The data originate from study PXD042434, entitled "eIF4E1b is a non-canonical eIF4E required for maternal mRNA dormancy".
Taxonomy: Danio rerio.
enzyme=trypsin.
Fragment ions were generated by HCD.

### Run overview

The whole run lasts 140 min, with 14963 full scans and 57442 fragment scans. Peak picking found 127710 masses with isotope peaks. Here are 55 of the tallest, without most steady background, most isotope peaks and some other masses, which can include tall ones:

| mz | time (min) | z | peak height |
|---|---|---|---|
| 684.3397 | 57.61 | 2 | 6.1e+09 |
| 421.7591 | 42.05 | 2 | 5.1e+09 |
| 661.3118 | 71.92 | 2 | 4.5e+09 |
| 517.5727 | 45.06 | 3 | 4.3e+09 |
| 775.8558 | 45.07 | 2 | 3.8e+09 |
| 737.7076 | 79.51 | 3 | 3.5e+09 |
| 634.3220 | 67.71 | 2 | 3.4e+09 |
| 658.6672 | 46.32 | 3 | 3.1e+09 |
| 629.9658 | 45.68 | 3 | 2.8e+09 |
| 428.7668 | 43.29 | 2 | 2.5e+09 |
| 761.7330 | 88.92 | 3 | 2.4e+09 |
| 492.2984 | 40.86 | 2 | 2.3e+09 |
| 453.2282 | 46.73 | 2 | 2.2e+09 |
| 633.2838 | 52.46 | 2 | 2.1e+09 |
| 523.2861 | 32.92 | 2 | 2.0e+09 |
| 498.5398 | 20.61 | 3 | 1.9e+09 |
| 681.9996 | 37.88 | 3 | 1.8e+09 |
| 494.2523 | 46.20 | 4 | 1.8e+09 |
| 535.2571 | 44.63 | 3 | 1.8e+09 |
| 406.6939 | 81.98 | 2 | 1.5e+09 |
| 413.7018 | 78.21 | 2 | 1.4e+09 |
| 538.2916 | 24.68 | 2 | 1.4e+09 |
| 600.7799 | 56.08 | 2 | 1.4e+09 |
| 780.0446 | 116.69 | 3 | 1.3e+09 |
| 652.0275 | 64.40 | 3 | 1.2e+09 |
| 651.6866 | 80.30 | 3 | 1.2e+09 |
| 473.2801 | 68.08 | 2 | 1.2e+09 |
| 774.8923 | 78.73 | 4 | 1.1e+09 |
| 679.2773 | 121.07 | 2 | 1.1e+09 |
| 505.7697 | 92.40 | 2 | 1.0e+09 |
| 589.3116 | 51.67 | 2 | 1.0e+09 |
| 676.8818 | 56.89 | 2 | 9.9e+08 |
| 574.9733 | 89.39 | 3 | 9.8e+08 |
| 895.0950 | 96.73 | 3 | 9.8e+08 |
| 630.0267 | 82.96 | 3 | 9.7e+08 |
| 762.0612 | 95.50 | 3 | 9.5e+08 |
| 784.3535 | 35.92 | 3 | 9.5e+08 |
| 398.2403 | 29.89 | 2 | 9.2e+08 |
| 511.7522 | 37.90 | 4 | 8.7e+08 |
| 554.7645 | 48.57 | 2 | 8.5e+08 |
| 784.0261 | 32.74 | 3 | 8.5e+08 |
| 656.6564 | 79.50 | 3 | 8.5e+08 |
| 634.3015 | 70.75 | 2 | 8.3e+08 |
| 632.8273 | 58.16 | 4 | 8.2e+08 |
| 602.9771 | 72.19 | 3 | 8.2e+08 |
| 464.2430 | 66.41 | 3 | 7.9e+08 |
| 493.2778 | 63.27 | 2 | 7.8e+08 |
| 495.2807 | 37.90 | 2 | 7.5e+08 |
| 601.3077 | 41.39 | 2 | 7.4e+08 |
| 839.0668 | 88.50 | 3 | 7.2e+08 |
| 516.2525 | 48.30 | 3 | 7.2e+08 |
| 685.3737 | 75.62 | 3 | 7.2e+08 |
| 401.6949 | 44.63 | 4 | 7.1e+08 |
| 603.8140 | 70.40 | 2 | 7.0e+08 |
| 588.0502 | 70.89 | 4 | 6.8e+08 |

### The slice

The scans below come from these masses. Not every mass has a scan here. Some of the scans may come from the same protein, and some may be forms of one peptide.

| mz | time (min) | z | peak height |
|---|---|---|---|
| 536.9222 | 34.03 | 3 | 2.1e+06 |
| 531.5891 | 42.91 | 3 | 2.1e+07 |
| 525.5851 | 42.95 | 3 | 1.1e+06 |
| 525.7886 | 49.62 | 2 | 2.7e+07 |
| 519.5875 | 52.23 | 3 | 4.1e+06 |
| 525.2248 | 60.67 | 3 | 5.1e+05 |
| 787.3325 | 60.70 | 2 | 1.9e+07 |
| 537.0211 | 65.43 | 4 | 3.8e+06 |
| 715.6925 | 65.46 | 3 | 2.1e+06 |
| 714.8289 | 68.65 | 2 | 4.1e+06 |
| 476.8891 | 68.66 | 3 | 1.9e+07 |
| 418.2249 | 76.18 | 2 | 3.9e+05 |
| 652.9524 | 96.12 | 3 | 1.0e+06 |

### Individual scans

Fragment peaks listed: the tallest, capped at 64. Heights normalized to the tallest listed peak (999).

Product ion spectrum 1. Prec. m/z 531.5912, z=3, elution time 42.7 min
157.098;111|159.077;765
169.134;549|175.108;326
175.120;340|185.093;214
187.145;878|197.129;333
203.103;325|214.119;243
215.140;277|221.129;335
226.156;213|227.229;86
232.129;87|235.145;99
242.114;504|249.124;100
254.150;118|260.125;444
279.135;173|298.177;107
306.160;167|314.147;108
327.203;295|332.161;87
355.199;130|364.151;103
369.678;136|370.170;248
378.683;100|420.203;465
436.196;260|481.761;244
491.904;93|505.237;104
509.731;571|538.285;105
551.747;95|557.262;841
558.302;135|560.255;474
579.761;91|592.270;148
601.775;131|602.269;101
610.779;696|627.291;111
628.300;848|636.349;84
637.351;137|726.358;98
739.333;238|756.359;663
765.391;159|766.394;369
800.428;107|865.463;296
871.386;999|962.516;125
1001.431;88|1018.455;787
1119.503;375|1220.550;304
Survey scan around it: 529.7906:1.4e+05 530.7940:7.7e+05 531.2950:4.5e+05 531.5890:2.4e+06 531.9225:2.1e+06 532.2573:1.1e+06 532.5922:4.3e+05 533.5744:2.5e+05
Peptide matches:
  TGTITTFDQAHNMR - 99%
Protein: Elongation factor 2b (eef2b, Q6P3J5)
Peak assignments:
157.098;111 (n/a)|159.077;765 (b2)
169.134;549 (n/a)|175.108;326 (int TT-CO)
175.120;340 (y1)|185.093;214 (int TT-H2O)
187.145;878 (int TI-CO)|197.129;333 (int TI-H2O)
203.103;325 (int TT)|214.119;243 (n/a)
215.140;277 (int TI)|221.129;335 (int TF-CO)
226.156;213 (n/a)|227.229;86 (n/a)
232.129;87 (a3)|235.145;99 (n/a)
242.114;504 (b3-H2O)|249.124;100 (int TF)
254.150;118 (n/a)|260.125;444 (b3)
279.135;173 (y4++)|298.177;107 (n/a)
306.160;167 (y2)|314.147;108 (n/a)
327.203;295 (n/a)|332.161;87 (n/a)
355.199;130 (b4-H2O)|364.151;103 (int TFD)
369.678;136 (n/a)|370.170;248 (y6-NH3++)
378.683;100 (y6++)|420.203;465 (y3)
436.196;260 (y7++)|481.761;244 (n/a)
491.904;93 (n/a)|505.237;104 (n/a)
509.731;571 (y8++)|538.285;105 (n/a)
551.747;95 (n/a)|557.262;841 (y4)
558.302;135 (n/a)|560.255;474 (y9++)
579.761;91 (n/a)|592.270;148 (n/a)
601.775;131 (y10-H2O++)|602.269;101 (y10-NH3++)
610.779;696 (y10++)|627.291;111 (n/a)
628.300;848 (y5)|636.349;84 (n/a)
637.351;137 (n/a)|726.358;98 (n/a)
739.333;238 (y6-NH3)|756.359;663 (y6)
765.391;159 (n/a)|766.394;369 (n/a)
800.428;107 (n/a)|865.463;296 (n/a)
871.386;999 (y7)|962.516;125 (n/a)
1001.431;88 (y8-NH3)|1018.455;787 (y8)
1119.503;375 (y9)|1220.550;304 (y10)

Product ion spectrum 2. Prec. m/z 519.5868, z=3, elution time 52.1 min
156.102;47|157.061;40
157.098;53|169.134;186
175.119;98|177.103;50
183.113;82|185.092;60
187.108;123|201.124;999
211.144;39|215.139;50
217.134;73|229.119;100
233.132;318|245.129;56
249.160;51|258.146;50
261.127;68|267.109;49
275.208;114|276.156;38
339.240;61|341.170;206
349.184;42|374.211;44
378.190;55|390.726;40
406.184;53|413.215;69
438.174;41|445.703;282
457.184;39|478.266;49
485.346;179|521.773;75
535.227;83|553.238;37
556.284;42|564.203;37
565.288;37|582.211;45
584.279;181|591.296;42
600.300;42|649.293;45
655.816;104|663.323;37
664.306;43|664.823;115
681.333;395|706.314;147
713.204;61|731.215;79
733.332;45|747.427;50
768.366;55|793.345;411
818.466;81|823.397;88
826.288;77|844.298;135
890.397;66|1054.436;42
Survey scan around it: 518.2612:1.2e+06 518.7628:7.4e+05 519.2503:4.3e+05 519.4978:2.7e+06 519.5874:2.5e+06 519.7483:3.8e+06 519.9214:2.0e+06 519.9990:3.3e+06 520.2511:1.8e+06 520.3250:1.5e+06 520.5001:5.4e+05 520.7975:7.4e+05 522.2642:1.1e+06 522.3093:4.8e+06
Peptide matches:
  DLEEDHAC[+45.9877]IPLKK - 90%
Protein: Elongation factor 2b (eef2b, Q6P3J5)
Peak assignments:
156.102;47 (n/a)|157.061;40 (n/a)
157.098;53 (n/a)|169.134;186 (n/a)
175.119;98 (n/a)|177.103;50 (n/a)
183.113;82 (n/a)|185.092;60 (n/a)
187.108;123 (n/a)|201.124;999 (a2)
211.144;39 (n/a)|215.139;50 (n/a)
217.134;73 (n/a)|229.119;100 (b2)
233.132;318 (n/a)|245.129;56 (n/a)
249.160;51 (n/a)|258.146;50 (n/a)
261.127;68 (n/a)|267.109;49 (n/a)
275.208;114 (y2)|276.156;38 (n/a)
339.240;61 (int PLK)|341.170;206 (n/a)
349.184;42 (n/a)|374.211;44 (n/a)
378.190;55 (n/a)|390.726;40 (n/a)
406.184;53 (n/a)|413.215;69 (n/a)
438.174;41 (n/a)|445.703;282 (n/a)
457.184;39 (n/a)|478.266;49 (y8++)
485.346;179 (y4)|521.773;75 (n/a)
535.227;83 (n/a)|553.238;37 (n/a)
556.284;42 (n/a)|564.203;37 (n/a)
565.288;37 (n/a)|582.211;45 (n/a)
584.279;181 (n/a)|591.296;42 (y10-H2O++)
600.300;42 (y10++)|649.293;45 (n/a)
655.816;104 (y11-H2O++)|663.323;37 (n/a)
664.306;43 (n/a)|664.823;115 (y11++)
681.333;395 (n/a)|706.314;147 (n/a)
713.204;61 (n/a)|731.215;79 (n/a)
733.332;45 (n/a)|747.427;50 (y6)
768.366;55 (n/a)|793.345;411 (n/a)
818.466;81 (y7)|823.397;88 (n/a)
826.288;77 (n/a)|844.298;135 (n/a)
890.397;66 (n/a)|1054.436;42 (n/a)

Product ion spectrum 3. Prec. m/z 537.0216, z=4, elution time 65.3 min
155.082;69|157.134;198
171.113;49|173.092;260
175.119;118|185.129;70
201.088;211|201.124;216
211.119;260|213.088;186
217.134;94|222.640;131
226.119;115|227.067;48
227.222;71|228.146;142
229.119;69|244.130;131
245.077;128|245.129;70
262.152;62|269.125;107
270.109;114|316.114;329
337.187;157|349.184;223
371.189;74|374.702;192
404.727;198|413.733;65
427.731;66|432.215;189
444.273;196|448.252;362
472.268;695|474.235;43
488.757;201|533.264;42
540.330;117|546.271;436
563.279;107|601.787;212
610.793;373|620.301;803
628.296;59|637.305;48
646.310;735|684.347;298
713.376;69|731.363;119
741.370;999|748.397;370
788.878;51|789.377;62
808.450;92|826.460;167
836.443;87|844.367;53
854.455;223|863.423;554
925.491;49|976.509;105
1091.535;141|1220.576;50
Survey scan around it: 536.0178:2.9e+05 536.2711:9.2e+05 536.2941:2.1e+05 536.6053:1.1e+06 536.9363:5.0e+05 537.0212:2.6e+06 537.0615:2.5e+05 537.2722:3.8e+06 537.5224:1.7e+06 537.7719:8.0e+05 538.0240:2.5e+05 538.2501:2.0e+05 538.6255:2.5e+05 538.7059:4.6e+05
Peptide matches:
  ARPFPDGLAEDIDKGDVSSR - 99%
Protein: Elongation factor 2b (eef2b, Q6P3J5)
Peak assignments:
155.082;69 (n/a)|157.134;198 (int LA-CO)
171.113;49 (int GL)|173.092;260 (int AE-CO)
175.119;118 (y1)|185.129;70 (int LA)
201.088;211 (int AE)|201.124;216 (int DI-CO)
211.119;260 (b2-NH3)|213.088;186 (int PD)
217.134;94 (int PF-CO)|222.640;131 (n/a)
226.119;115 (n/a)|227.067;48 (int ED-H2O)
227.222;71 (n/a)|228.146;142 (b2)
229.119;69 (int DI)|244.130;131 (int DK)
245.077;128 (int ED)|245.129;70 (int PF)
262.152;62 (y2)|269.125;107 (n/a)
270.109;114 (int PDG)|316.114;329 (int AED)
337.187;157 (n/a)|349.184;223 (y3)
371.189;74 (b7++)|374.702;192 (y7++)
404.727;198 (n/a)|413.733;65 (n/a)
427.731;66 (b8++)|432.215;189 (y8++)
444.273;196 (a4)|448.252;362 (y4)
472.268;695 (b4)|474.235;43 (n/a)
488.757;201 (y9++)|533.264;42 (n/a)
540.330;117 (n/a)|546.271;436 (y10++)
563.279;107 (y5)|601.787;212 (y11-H2O++)
610.793;373 (y11++)|620.301;803 (y6)
628.296;59 (n/a)|637.305;48 (y12-H2O++)
646.310;735 (y12++)|684.347;298 (b6)
713.376;69 (a7)|731.363;119 (y14++)
741.370;999 (b7)|748.397;370 (y7)
788.878;51 (y15++)|789.377;62 (y15++ iso1)
808.450;92 (n/a)|826.460;167 (a8)
836.443;87 (b8-H2O)|844.367;53 (n/a)
854.455;223 (b8)|863.423;554 (y8)
925.491;49 (b9)|976.509;105 (y9)
1091.535;141 (y10)|1220.576;50 (y11)

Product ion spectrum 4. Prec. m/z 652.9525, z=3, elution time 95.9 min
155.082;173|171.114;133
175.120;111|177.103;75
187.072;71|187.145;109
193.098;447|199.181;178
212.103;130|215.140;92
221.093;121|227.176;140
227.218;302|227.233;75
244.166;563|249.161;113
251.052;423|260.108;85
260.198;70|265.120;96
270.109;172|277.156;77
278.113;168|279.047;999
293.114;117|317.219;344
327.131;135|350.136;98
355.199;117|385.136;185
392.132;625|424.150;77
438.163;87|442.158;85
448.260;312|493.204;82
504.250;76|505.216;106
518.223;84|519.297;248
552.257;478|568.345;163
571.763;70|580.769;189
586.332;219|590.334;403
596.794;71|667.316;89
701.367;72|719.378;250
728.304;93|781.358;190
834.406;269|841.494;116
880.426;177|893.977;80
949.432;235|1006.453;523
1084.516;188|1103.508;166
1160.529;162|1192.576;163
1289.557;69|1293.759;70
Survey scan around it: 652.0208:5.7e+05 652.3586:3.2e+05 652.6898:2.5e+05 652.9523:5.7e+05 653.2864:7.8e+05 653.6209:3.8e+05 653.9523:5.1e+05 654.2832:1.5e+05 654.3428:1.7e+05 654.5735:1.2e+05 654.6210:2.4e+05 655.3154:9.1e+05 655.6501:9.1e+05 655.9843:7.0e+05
Peptide matches:
  C[+45.9877]ELLYEGPGDDEAAMGIK - 90%
Protein: Elongation factor 2b (eef2b, Q6P3J5)
Peak assignments:
155.082;173 (int GP)|171.114;133 (int GI)
175.120;111 (n/a)|177.103;75 (n/a)
187.072;71 (int EG)|187.145;109 (n/a)
193.098;447 (n/a)|199.181;178 (int LL-CO)
212.103;130 (int GPG)|215.140;92 (n/a)
221.093;121 (n/a)|227.176;140 (int LL)
227.218;302 (n/a)|227.233;75 (n/a)
244.166;563 (n/a)|249.161;113 (int LY-CO)
251.052;423 (a2)|260.108;85 (int AMG)
260.198;70 (y2)|265.120;96 (int YE-CO)
270.109;172 (int PGD)|277.156;77 (int LY)
278.113;168 (n/a)|279.047;999 (b2)
293.114;117 (int YE)|317.219;344 (y3)
327.131;135 (int GPGD)|350.136;98 (int YEG)
355.199;117 (n/a)|385.136;185 (int PGDD)
392.132;625 (b3)|424.150;77 (n/a)
438.163;87 (n/a)|442.158;85 (n/a)
448.260;312 (y4)|493.204;82 (n/a)
504.250;76 (n/a)|505.216;106 (b4)
518.223;84 (n/a)|519.297;248 (y5)
552.257;478 (y11++)|568.345;163 (n/a)
571.763;70 (y12-H2O++)|580.769;189 (y12++)
586.332;219 (n/a)|590.334;403 (y6)
596.794;71 (n/a)|667.316;89 (n/a)
701.367;72 (y7-H2O)|719.378;250 (y7)
728.304;93 (n/a)|781.358;190 (n/a)
834.406;269 (y8)|841.494;116 (n/a)
880.426;177 (n/a)|893.977;80 (n/a)
949.432;235 (y9)|1006.453;523 (y10)
1084.516;188 (n/a)|1103.508;166 (y11)
1160.529;162 (y12)|1192.576;163 (n/a)
1289.557;69 (n/a)|1293.759;70 (n/a)

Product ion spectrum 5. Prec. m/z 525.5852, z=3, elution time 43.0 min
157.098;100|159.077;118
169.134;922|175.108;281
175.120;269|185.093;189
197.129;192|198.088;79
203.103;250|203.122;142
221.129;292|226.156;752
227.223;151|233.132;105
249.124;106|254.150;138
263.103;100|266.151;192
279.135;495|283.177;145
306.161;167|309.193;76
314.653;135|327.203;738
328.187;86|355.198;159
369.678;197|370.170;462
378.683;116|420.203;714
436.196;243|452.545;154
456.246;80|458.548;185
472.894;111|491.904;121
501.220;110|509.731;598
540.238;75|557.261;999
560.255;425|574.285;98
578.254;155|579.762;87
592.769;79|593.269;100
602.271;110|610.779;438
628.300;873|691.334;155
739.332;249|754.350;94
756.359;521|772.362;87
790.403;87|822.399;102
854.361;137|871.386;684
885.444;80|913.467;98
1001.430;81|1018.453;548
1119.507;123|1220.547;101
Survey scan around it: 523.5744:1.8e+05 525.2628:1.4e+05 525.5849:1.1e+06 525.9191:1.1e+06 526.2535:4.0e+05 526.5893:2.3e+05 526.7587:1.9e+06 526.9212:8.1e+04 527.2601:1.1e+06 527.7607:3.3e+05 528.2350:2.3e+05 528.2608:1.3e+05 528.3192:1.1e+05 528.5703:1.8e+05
Compared with scan 1, the neutral mass is about 18.02 Da lighter. Recurring here: that scan's y7, y7++, y8, y8++, y9, y9++, y10 and y10++.
Peptide matches:
  TGT[Dehydrated]ITTFDQAHNMR - 70%
  T[Dehydrated]GTITTFDQAHNMR - 15%
Protein: Elongation factor 2b (eef2b, Q6P3J5)
Peak assignments, taking the likeliest candidate:
157.098;100 (n/a)|159.077;118 (b2)
169.134;922 (int T[Dehydrated]I-CO)|175.108;281 (int TT-CO)
175.120;269 (y1)|185.093;189 (int TT-H2O)
197.129;192 (int T[Dehydrated]I)|198.088;79 (n/a)
203.103;250 (int TT)|203.122;142 (n/a)
221.129;292 (int TF-CO)|226.156;752 (n/a)
227.223;151 (n/a)|233.132;105 (n/a)
249.124;106 (int TF)|254.150;138 (int GT[Dehydrated]I)
263.103;100 (int FD)|266.151;192 (n/a)
279.135;495 (y4++)|283.177;145 (n/a)
306.161;167 (y2)|309.193;76 (n/a)
314.653;135 (y5++)|327.203;738 (a4)
328.187;86 (n/a)|355.198;159 (b4)
369.678;197 (n/a)|370.170;462 (y6-NH3++)
378.683;116 (y6++)|420.203;714 (y3)
436.196;243 (y7++)|452.545;154 (n/a)
456.246;80 (b5)|458.548;185 (n/a)
472.894;111 (y12+++)|491.904;121 (y13+++)
501.220;110 (y8-NH3++)|509.731;598 (y8++)
540.238;75 (y4-NH3)|557.261;999 (y4)
560.255;425 (y9++)|574.285;98 (n/a)
578.254;155 (n/a)|579.762;87 (n/a)
592.769;79 (n/a)|593.269;100 (n/a)
602.271;110 (y10-NH3++)|610.779;438 (y10++)
628.300;873 (y5)|691.334;155 (n/a)
739.332;249 (y6-NH3)|754.350;94 (n/a)
756.359;521 (y6)|772.362;87 (n/a)
790.403;87 (n/a)|822.399;102 (n/a)
854.361;137 (y7-NH3)|871.386;684 (y7)
885.444;80 (n/a)|913.467;98 (n/a)
1001.430;81 (y8-NH3)|1018.453;548 (y8)
1119.507;123 (y9)|1220.547;101 (y10)

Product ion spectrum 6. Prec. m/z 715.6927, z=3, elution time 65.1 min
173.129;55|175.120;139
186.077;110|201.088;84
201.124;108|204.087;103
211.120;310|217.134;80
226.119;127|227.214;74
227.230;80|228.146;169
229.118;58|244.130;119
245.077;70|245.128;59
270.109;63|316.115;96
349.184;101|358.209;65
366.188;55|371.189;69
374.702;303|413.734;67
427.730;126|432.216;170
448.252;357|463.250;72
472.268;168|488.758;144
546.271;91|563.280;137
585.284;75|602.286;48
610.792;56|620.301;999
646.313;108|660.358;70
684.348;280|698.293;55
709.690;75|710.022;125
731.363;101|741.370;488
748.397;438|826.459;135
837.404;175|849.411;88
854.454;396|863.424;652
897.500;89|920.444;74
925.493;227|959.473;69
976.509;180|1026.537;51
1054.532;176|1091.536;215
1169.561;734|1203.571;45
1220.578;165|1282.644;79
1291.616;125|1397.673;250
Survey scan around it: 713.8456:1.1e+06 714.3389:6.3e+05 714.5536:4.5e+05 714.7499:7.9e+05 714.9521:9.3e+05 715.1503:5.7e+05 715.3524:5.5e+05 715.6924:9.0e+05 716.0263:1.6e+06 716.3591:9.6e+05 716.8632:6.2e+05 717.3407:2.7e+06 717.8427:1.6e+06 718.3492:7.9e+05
Same neutral mass as scan 3, at another charge and at about the same time. The peaks in common include scan 3's y9, y9++, y10, y10++, y11, y11++, y12++ and y14++.
Peptide matches:
  ARPFPDGLAEDIDKGDVSSR - 99%
Protein: Elongation factor 2b (eef2b, Q6P3J5)
Peak assignments:
173.129;55 (n/a)|175.120;139 (y1)
186.077;110 (n/a)|201.088;84 (int AE)
201.124;108 (int DI-CO)|204.087;103 (n/a)
211.120;310 (b2-NH3)|217.134;80 (n/a)
226.119;127 (n/a)|227.214;74 (n/a)
227.230;80 (n/a)|228.146;169 (b2)
229.118;58 (int DI)|244.130;119 (int DK)
245.077;70 (int ED)|245.128;59 (y2-NH3)
270.109;63 (int PDG)|316.115;96 (int AED)
349.184;101 (y3)|358.209;65 (n/a)
366.188;55 (y7-NH3++)|371.189;69 (b7++)
374.702;303 (y7++)|413.734;67 (n/a)
427.730;126 (b8++)|432.216;170 (y8++)
448.252;357 (y4)|463.250;72 (b9++)
472.268;168 (b4)|488.758;144 (y9++)
546.271;91 (y10++)|563.280;137 (y5)
585.284;75 (b11++)|602.286;48 (y6-H2O)
610.792;56 (y11++)|620.301;999 (y6)
646.313;108 (y12++)|660.358;70 (n/a)
684.348;280 (b6)|698.293;55 (n/a)
709.690;75 (prec-H2O+++)|710.022;125 (prec-NH3+++)
731.363;101 (y14++)|741.370;488 (b7)
748.397;438 (y7)|826.459;135 (a8)
837.404;175 (y16++)|849.411;88 (b16++)
854.454;396 (b8)|863.424;652 (y8)
897.500;89 (a9)|920.444;74 (n/a)
925.493;227 (b9)|959.473;69 (y18++)
976.509;180 (y9)|1026.537;51 (a10)
1054.532;176 (b10)|1091.536;215 (y10)
1169.561;734 (b11)|1203.571;45 (n/a)
1220.578;165 (y11)|1282.644;79 (b12)
1291.616;125 (y12)|1397.673;250 (b13)

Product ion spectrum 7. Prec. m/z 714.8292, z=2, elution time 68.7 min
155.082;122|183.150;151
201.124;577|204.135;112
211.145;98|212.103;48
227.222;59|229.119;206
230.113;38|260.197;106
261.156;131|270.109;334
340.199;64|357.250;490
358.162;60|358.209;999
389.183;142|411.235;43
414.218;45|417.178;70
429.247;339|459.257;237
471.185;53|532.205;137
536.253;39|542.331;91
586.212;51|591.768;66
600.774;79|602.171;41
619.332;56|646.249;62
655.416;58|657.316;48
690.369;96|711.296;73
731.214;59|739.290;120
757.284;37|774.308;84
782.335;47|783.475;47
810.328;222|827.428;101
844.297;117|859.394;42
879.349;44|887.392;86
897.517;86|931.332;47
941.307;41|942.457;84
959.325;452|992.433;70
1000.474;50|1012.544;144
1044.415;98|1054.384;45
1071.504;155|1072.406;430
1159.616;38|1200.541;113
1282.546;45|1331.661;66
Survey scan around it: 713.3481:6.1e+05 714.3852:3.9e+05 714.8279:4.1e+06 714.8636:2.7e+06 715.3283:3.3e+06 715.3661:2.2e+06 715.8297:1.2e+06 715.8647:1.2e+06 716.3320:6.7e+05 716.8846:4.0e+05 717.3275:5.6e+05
Against scan 2, this peptide measures about 128.09 Da lighter. Shared peaks include scan 2's b2. Moved by the same mass, divided by the ion's charge: scan 2's y4 to 357.250 (y3 here), y6 to 619.332 (y5 here), y7 to 690.369 (y6 here), y8++ to 414.218 (y7++ here), y10++ to 536.253 (y9++ here).
Peptide matches:
  DLEEDHAC[+45.9877]IPLK - 90%
Protein: Elongation factor 2b (eef2b, Q6P3J5)
Peak assignments:
155.082;122 (n/a)|183.150;151 (int IP-CO)
201.124;577 (a2)|204.135;112 (n/a)
211.145;98 (int IP)|212.103;48 (n/a)
227.222;59 (n/a)|229.119;206 (b2)
230.113;38 (n/a)|260.197;106 (y2)
261.156;131 (n/a)|270.109;334 (n/a)
340.199;64 (n/a)|357.250;490 (y3)
358.162;60 (b3)|358.209;999 (n/a)
389.183;142 (n/a)|411.235;43 (n/a)
414.218;45 (y7++)|417.178;70 (n/a)
429.247;339 (n/a)|459.257;237 (n/a)
471.185;53 (int HAC[+45.9877]I)|532.205;137 (n/a)
536.253;39 (y9++)|542.331;91 (n/a)
586.212;51 (n/a)|591.768;66 (y10-H2O++)
600.774;79 (y10++)|602.171;41 (n/a)
619.332;56 (y5)|646.249;62 (n/a)
655.416;58 (n/a)|657.316;48 (y11++)
690.369;96 (y6)|711.296;73 (a6)
731.214;59 (n/a)|739.290;120 (b6)
757.284;37 (n/a)|774.308;84 (n/a)
782.335;47 (a7)|783.475;47 (n/a)
810.328;222 (b7)|827.428;101 (y7)
844.297;117 (n/a)|859.394;42 (n/a)
879.349;44 (n/a)|887.392;86 (n/a)
897.517;86 (n/a)|931.332;47 (a8)
941.307;41 (b8-H2O)|942.457;84 (y8)
959.325;452 (b8)|992.433;70 (n/a)
1000.474;50 (n/a)|1012.544;144 (n/a)
1044.415;98 (a9)|1054.384;45 (n/a)
1071.504;155 (y9)|1072.406;430 (b9)
1159.616;38 (n/a)|1200.541;113 (y10)
1282.546;45 (b11)|1331.661;66 (n/a)

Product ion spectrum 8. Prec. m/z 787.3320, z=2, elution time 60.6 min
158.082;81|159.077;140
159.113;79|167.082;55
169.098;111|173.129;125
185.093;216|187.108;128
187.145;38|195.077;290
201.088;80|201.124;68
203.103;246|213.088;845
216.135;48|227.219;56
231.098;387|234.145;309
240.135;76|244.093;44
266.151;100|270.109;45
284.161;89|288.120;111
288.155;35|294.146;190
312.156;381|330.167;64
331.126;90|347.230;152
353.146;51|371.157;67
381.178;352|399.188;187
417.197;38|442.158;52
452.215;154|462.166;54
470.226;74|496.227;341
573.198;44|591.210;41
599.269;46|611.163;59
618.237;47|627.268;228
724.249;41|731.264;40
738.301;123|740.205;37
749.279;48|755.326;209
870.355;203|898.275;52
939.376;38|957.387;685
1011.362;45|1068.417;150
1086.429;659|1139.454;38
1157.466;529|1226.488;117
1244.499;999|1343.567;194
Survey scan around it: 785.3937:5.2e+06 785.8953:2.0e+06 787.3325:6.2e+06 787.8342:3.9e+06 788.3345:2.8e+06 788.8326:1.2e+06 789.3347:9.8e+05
Peptide matches:
  ETVSAESDQMC[+45.9877]LSK - 90%
Protein: Elongation factor 2b (eef2b, Q6P3J5)
Peak assignments:
158.082;81 (n/a)|159.077;140 (int SA)
159.113;79 (int VS-CO)|167.082;55 (n/a)
169.098;111 (int VS-H2O)|173.129;125 (int TV-CO)
185.093;216 (n/a)|187.108;128 (int VS)
187.145;38 (n/a)|195.077;290 (n/a)
201.088;80 (int AE)|201.124;68 (int TV)
203.103;246 (a2)|213.088;845 (b2-H2O)
216.135;48 (y2-H2O)|227.219;56 (n/a)
231.098;387 (b2)|234.145;309 (y2)
240.135;76 (n/a)|244.093;44 (int DQ)
266.151;100 (n/a)|270.109;45 (int SAE-H2O)
284.161;89 (n/a)|288.120;111 (int SAE)
288.155;35 (int TVS)|294.146;190 (n/a)
312.156;381 (b3-H2O)|330.167;64 (b3)
331.126;90 (int SDQ)|347.230;152 (y3)
353.146;51 (n/a)|371.157;67 (n/a)
381.178;352 (n/a)|399.188;187 (b4-H2O)
417.197;38 (b4)|442.158;52 (n/a)
452.215;154 (n/a)|462.166;54 (int SDQM)
470.226;74 (b5-H2O)|496.227;341 (y4)
573.198;44 (n/a)|591.210;41 (n/a)
599.269;46 (b6-H2O)|611.163;59 (n/a)
618.237;47 (n/a)|627.268;228 (y5)
724.249;41 (n/a)|731.264;40 (n/a)
738.301;123 (y6-NH3)|740.205;37 (n/a)
749.279;48 (n/a)|755.326;209 (y6)
870.355;203 (y7)|898.275;52 (n/a)
939.376;38 (y8-H2O)|957.387;685 (y8)
1011.362;45 (n/a)|1068.417;150 (y9-H2O)
1086.429;659 (y9)|1139.454;38 (y10-H2O)
1157.466;529 (y10)|1226.488;117 (y11-H2O)
1244.499;999 (y11)|1343.567;194 (y12)

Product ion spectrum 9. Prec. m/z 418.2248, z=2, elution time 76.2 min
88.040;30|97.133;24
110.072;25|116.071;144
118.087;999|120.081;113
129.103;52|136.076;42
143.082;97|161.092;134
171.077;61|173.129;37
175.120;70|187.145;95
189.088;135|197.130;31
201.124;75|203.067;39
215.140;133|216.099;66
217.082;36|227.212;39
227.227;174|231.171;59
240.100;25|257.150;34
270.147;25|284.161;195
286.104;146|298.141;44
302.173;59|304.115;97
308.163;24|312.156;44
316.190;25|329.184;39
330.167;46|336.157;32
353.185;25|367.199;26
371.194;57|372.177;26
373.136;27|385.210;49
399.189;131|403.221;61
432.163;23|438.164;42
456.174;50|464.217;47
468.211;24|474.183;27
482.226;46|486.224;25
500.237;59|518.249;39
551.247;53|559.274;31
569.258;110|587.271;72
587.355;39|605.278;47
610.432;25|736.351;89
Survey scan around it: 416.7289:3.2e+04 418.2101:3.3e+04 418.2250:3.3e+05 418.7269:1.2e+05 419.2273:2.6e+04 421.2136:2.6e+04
Peptide matches:
  STLTDSLV - 99%
Protein: Elongation factor 2b (eef2b, Q6P3J5)
Peak assignments:
88.040;30 (immonium D)|97.133;24 (n/a)
110.072;25 (n/a)|116.071;144 (n/a)
118.087;999 (y1)|120.081;113 (n/a)
129.103;52 (n/a)|136.076;42 (n/a)
143.082;97 (n/a)|161.092;134 (a2)
171.077;61 (b2-H2O)|173.129;37 (int SL-CO)
175.120;70 (n/a)|187.145;95 (int TL-CO)
189.088;135 (b2)|197.130;31 (int TL-H2O)
201.124;75 (int SL)|203.067;39 (int DS)
215.140;133 (int TL)|216.099;66 (n/a)
217.082;36 (int TD)|227.212;39 (n/a)
227.227;174 (n/a)|231.171;59 (y2)
240.100;25 (n/a)|257.150;34 (n/a)
270.147;25 (n/a)|284.161;195 (b3-H2O)
286.104;146 (int TDS-H2O)|298.141;44 (n/a)
302.173;59 (b3)|304.115;97 (int TDS)
308.163;24 (n/a)|312.156;44 (int LTD-H2O)
316.190;25 (int TLT)|329.184;39 (n/a)
330.167;46 (int LTD)|336.157;32 (n/a)
353.185;25 (n/a)|367.199;26 (n/a)
371.194;57 (n/a)|372.177;26 (n/a)
373.136;27 (n/a)|385.210;49 (b4-H2O)
399.189;131 (n/a)|403.221;61 (b4)
432.163;23 (n/a)|438.164;42 (n/a)
456.174;50 (n/a)|464.217;47 (n/a)
468.211;24 (n/a)|474.183;27 (n/a)
482.226;46 (n/a)|486.224;25 (n/a)
500.237;59 (b5-H2O)|518.249;39 (b5)
551.247;53 (n/a)|559.274;31 (n/a)
569.258;110 (n/a)|587.271;72 (b6-H2O)
587.355;39 (n/a)|605.278;47 (b6)
610.432;25 (n/a)|736.351;89 (n/a)

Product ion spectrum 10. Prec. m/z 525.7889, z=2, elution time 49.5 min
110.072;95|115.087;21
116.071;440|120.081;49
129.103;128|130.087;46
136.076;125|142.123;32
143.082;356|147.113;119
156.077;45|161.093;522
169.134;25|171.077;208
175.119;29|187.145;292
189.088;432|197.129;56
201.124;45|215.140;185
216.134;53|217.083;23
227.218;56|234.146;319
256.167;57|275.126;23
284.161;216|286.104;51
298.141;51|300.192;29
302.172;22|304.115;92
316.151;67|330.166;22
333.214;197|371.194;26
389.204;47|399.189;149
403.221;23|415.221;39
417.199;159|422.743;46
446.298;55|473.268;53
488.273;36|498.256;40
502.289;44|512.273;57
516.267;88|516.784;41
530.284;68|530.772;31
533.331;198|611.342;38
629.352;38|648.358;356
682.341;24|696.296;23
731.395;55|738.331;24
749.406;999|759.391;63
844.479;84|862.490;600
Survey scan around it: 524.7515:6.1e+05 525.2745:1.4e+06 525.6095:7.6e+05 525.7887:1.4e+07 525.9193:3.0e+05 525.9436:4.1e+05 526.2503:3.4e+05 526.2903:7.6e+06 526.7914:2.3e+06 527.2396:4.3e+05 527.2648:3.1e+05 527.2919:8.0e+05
Compared with scan 9, the neutral mass is about 215.13 Da heavier. Recurring here: scan 9's b2, b3 and b4. Shifted by that mass: that scan's y1 to 333.214 (y3 here), y2 to 446.298 (y4 here).
Peptide matches:
  STLTDSLVSK - 99%
Protein: Elongation factor 2b (eef2b, Q6P3J5)
Peak assignments:
110.072;95 (n/a)|115.087;21 (n/a)
116.071;440 (n/a)|120.081;49 (n/a)
129.103;128 (y1-H2O)|130.087;46 (y1-NH3)
136.076;125 (n/a)|142.123;32 (n/a)
143.082;356 (n/a)|147.113;119 (y1)
156.077;45 (n/a)|161.093;522 (a2)
169.134;25 (n/a)|171.077;208 (b2-H2O)
175.119;29 (n/a)|187.145;292 (int TL-CO)
189.088;432 (b2)|197.129;56 (int TL-H2O)
201.124;45 (int SL)|215.140;185 (int TL)
216.134;53 (y2-H2O)|217.083;23 (int TD)
227.218;56 (n/a)|234.146;319 (y2)
256.167;57 (n/a)|275.126;23 (n/a)
284.161;216 (b3-H2O)|286.104;51 (int TDS-H2O)
298.141;51 (int DSL-H2O)|300.192;29 (int SLV)
302.172;22 (b3)|304.115;92 (int TDS)
316.151;67 (int DSL)|330.166;22 (int LTD)
333.214;197 (y3)|371.194;26 (n/a)
389.204;47 (n/a)|399.189;149 (n/a)
403.221;23 (b4)|415.221;39 (int DSLV)
417.199;159 (int LTDS)|422.743;46 (y8-H2O++)
446.298;55 (y4)|473.268;53 (y9-H2O++)
488.273;36 (n/a)|498.256;40 (n/a)
502.289;44 (n/a)|512.273;57 (n/a)
516.267;88 (n/a)|516.784;41 (prec-H2O++)
530.284;68 (n/a)|530.772;31 (n/a)
533.331;198 (y5)|611.342;38 (n/a)
629.352;38 (n/a)|648.358;356 (y6)
682.341;24 (n/a)|696.296;23 (n/a)
731.395;55 (y7-H2O)|738.331;24 (n/a)
749.406;999 (y7)|759.391;63 (n/a)
844.479;84 (y8-H2O)|862.490;600 (y8)

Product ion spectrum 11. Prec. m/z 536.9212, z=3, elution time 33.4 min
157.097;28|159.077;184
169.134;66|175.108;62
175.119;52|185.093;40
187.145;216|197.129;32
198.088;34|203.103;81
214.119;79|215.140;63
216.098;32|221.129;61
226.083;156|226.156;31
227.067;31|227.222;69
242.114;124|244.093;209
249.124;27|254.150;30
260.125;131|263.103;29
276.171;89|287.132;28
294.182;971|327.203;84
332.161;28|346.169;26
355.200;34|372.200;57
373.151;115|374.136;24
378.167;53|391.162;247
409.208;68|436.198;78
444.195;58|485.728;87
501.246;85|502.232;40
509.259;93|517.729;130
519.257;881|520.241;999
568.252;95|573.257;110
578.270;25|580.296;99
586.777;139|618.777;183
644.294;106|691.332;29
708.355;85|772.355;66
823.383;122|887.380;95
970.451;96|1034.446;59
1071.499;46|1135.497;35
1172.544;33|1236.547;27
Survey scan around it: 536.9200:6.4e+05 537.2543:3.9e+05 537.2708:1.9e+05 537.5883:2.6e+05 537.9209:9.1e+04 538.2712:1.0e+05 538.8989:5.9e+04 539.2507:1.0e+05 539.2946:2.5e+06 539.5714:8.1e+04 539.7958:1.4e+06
Compared with scan 1, this peptide measures about 15.99 Da heavier. Shared peaks include that scan's b2, b3 and y1. Moved by the same mass, divided by the ion's charge: that scan's y3 to 436.198, y4 to 573.257, y4++ to 287.132, y5 to 644.294, y6 to 772.355.
Peptide matches:
  TGTITTFDQAHNM[Oxidation]R - 99%
Protein: Elongation factor 2b (eef2b, Q6P3J5)
Peak assignments:
157.097;28 (n/a)|159.077;184 (b2)
169.134;66 (n/a)|175.108;62 (n/a)
175.119;52 (y1)|185.093;40 (n/a)
187.145;216 (n/a)|197.129;32 (n/a)
198.088;34 (n/a)|203.103;81 (n/a)
214.119;79 (n/a)|215.140;63 (n/a)
216.098;32 (n/a)|221.129;61 (n/a)
226.083;156 (n/a)|226.156;31 (n/a)
227.067;31 (n/a)|227.222;69 (n/a)
242.114;124 (b3-H2O)|244.093;209 (n/a)
249.124;27 (n/a)|254.150;30 (n/a)
260.125;131 (b3)|263.103;29 (n/a)
276.171;89 (n/a)|287.132;28 (y4++)
294.182;971 (n/a)|327.203;84 (n/a)
332.161;28 (n/a)|346.169;26 (n/a)
355.200;34 (b4-H2O)|372.200;57 (y3-CH4SO)
373.151;115 (n/a)|374.136;24 (n/a)
378.167;53 (y6-NH3++)|391.162;247 (int FDQ)
409.208;68 (n/a)|436.198;78 (y3)
444.195;58 (y7++)|485.728;87 (y8-CH4SO++)
501.246;85 (n/a)|502.232;40 (n/a)
509.259;93 (y4-CH4SO)|517.729;130 (y8++)
519.257;881 (n/a)|520.241;999 (n/a)
568.252;95 (y9++)|573.257;110 (y4)
578.270;25 (n/a)|580.296;99 (y5-CH4SO)
586.777;139 (y10-CH4SO++)|618.777;183 (y10++)
644.294;106 (y5)|691.332;29 (n/a)
708.355;85 (y6-CH4SO)|772.355;66 (y6)
823.383;122 (y7-CH4SO)|887.380;95 (y7)
970.451;96 (y8-CH4SO)|1034.446;59 (y8)
1071.499;46 (y9-CH4SO)|1135.497;35 (y9)
1172.544;33 (y10-CH4SO)|1236.547;27 (y10)

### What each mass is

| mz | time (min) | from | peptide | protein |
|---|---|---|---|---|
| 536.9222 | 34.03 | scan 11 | TGTITTFDQAHNM[Oxidation]R | eef2b |
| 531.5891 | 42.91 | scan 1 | TGTITTFDQAHNMR | eef2b |
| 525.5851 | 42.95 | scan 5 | TGT[Dehydrated]ITTFDQAHNMR (site uncertain) | eef2b |
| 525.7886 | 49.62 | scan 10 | STLTDSLVSK | eef2b |
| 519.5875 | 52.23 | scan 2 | DLEEDHAC[+45.9877]IPLKK | eef2b |
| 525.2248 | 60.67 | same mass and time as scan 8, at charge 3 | ETVSAESDQMC[+45.9877]LSK | eef2b |
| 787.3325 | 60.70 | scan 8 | ETVSAESDQMC[+45.9877]LSK | eef2b |
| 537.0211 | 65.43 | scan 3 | ARPFPDGLAEDIDKGDVSSR | eef2b |
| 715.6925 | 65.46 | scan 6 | ARPFPDGLAEDIDKGDVSSR | eef2b |
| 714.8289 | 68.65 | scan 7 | DLEEDHAC[+45.9877]IPLK | eef2b |
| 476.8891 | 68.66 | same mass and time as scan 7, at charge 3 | DLEEDHAC[+45.9877]IPLK | eef2b |
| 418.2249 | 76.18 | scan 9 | STLTDSLV | eef2b |
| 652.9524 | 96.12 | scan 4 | C[+45.9877]ELLYEGPGDDEAAMGIK | eef2b |

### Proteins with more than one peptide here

- Scans 1, 2, 3, 4, 5, 6, 7, 8, 9, 10 and 11: 8 peptides of Elongation factor 2b (eef2b, Q6P3J5). These scans cover residues 33-42, 369-386, 482-495, 560-572, 581-594 and 606-625 of its 858 residues.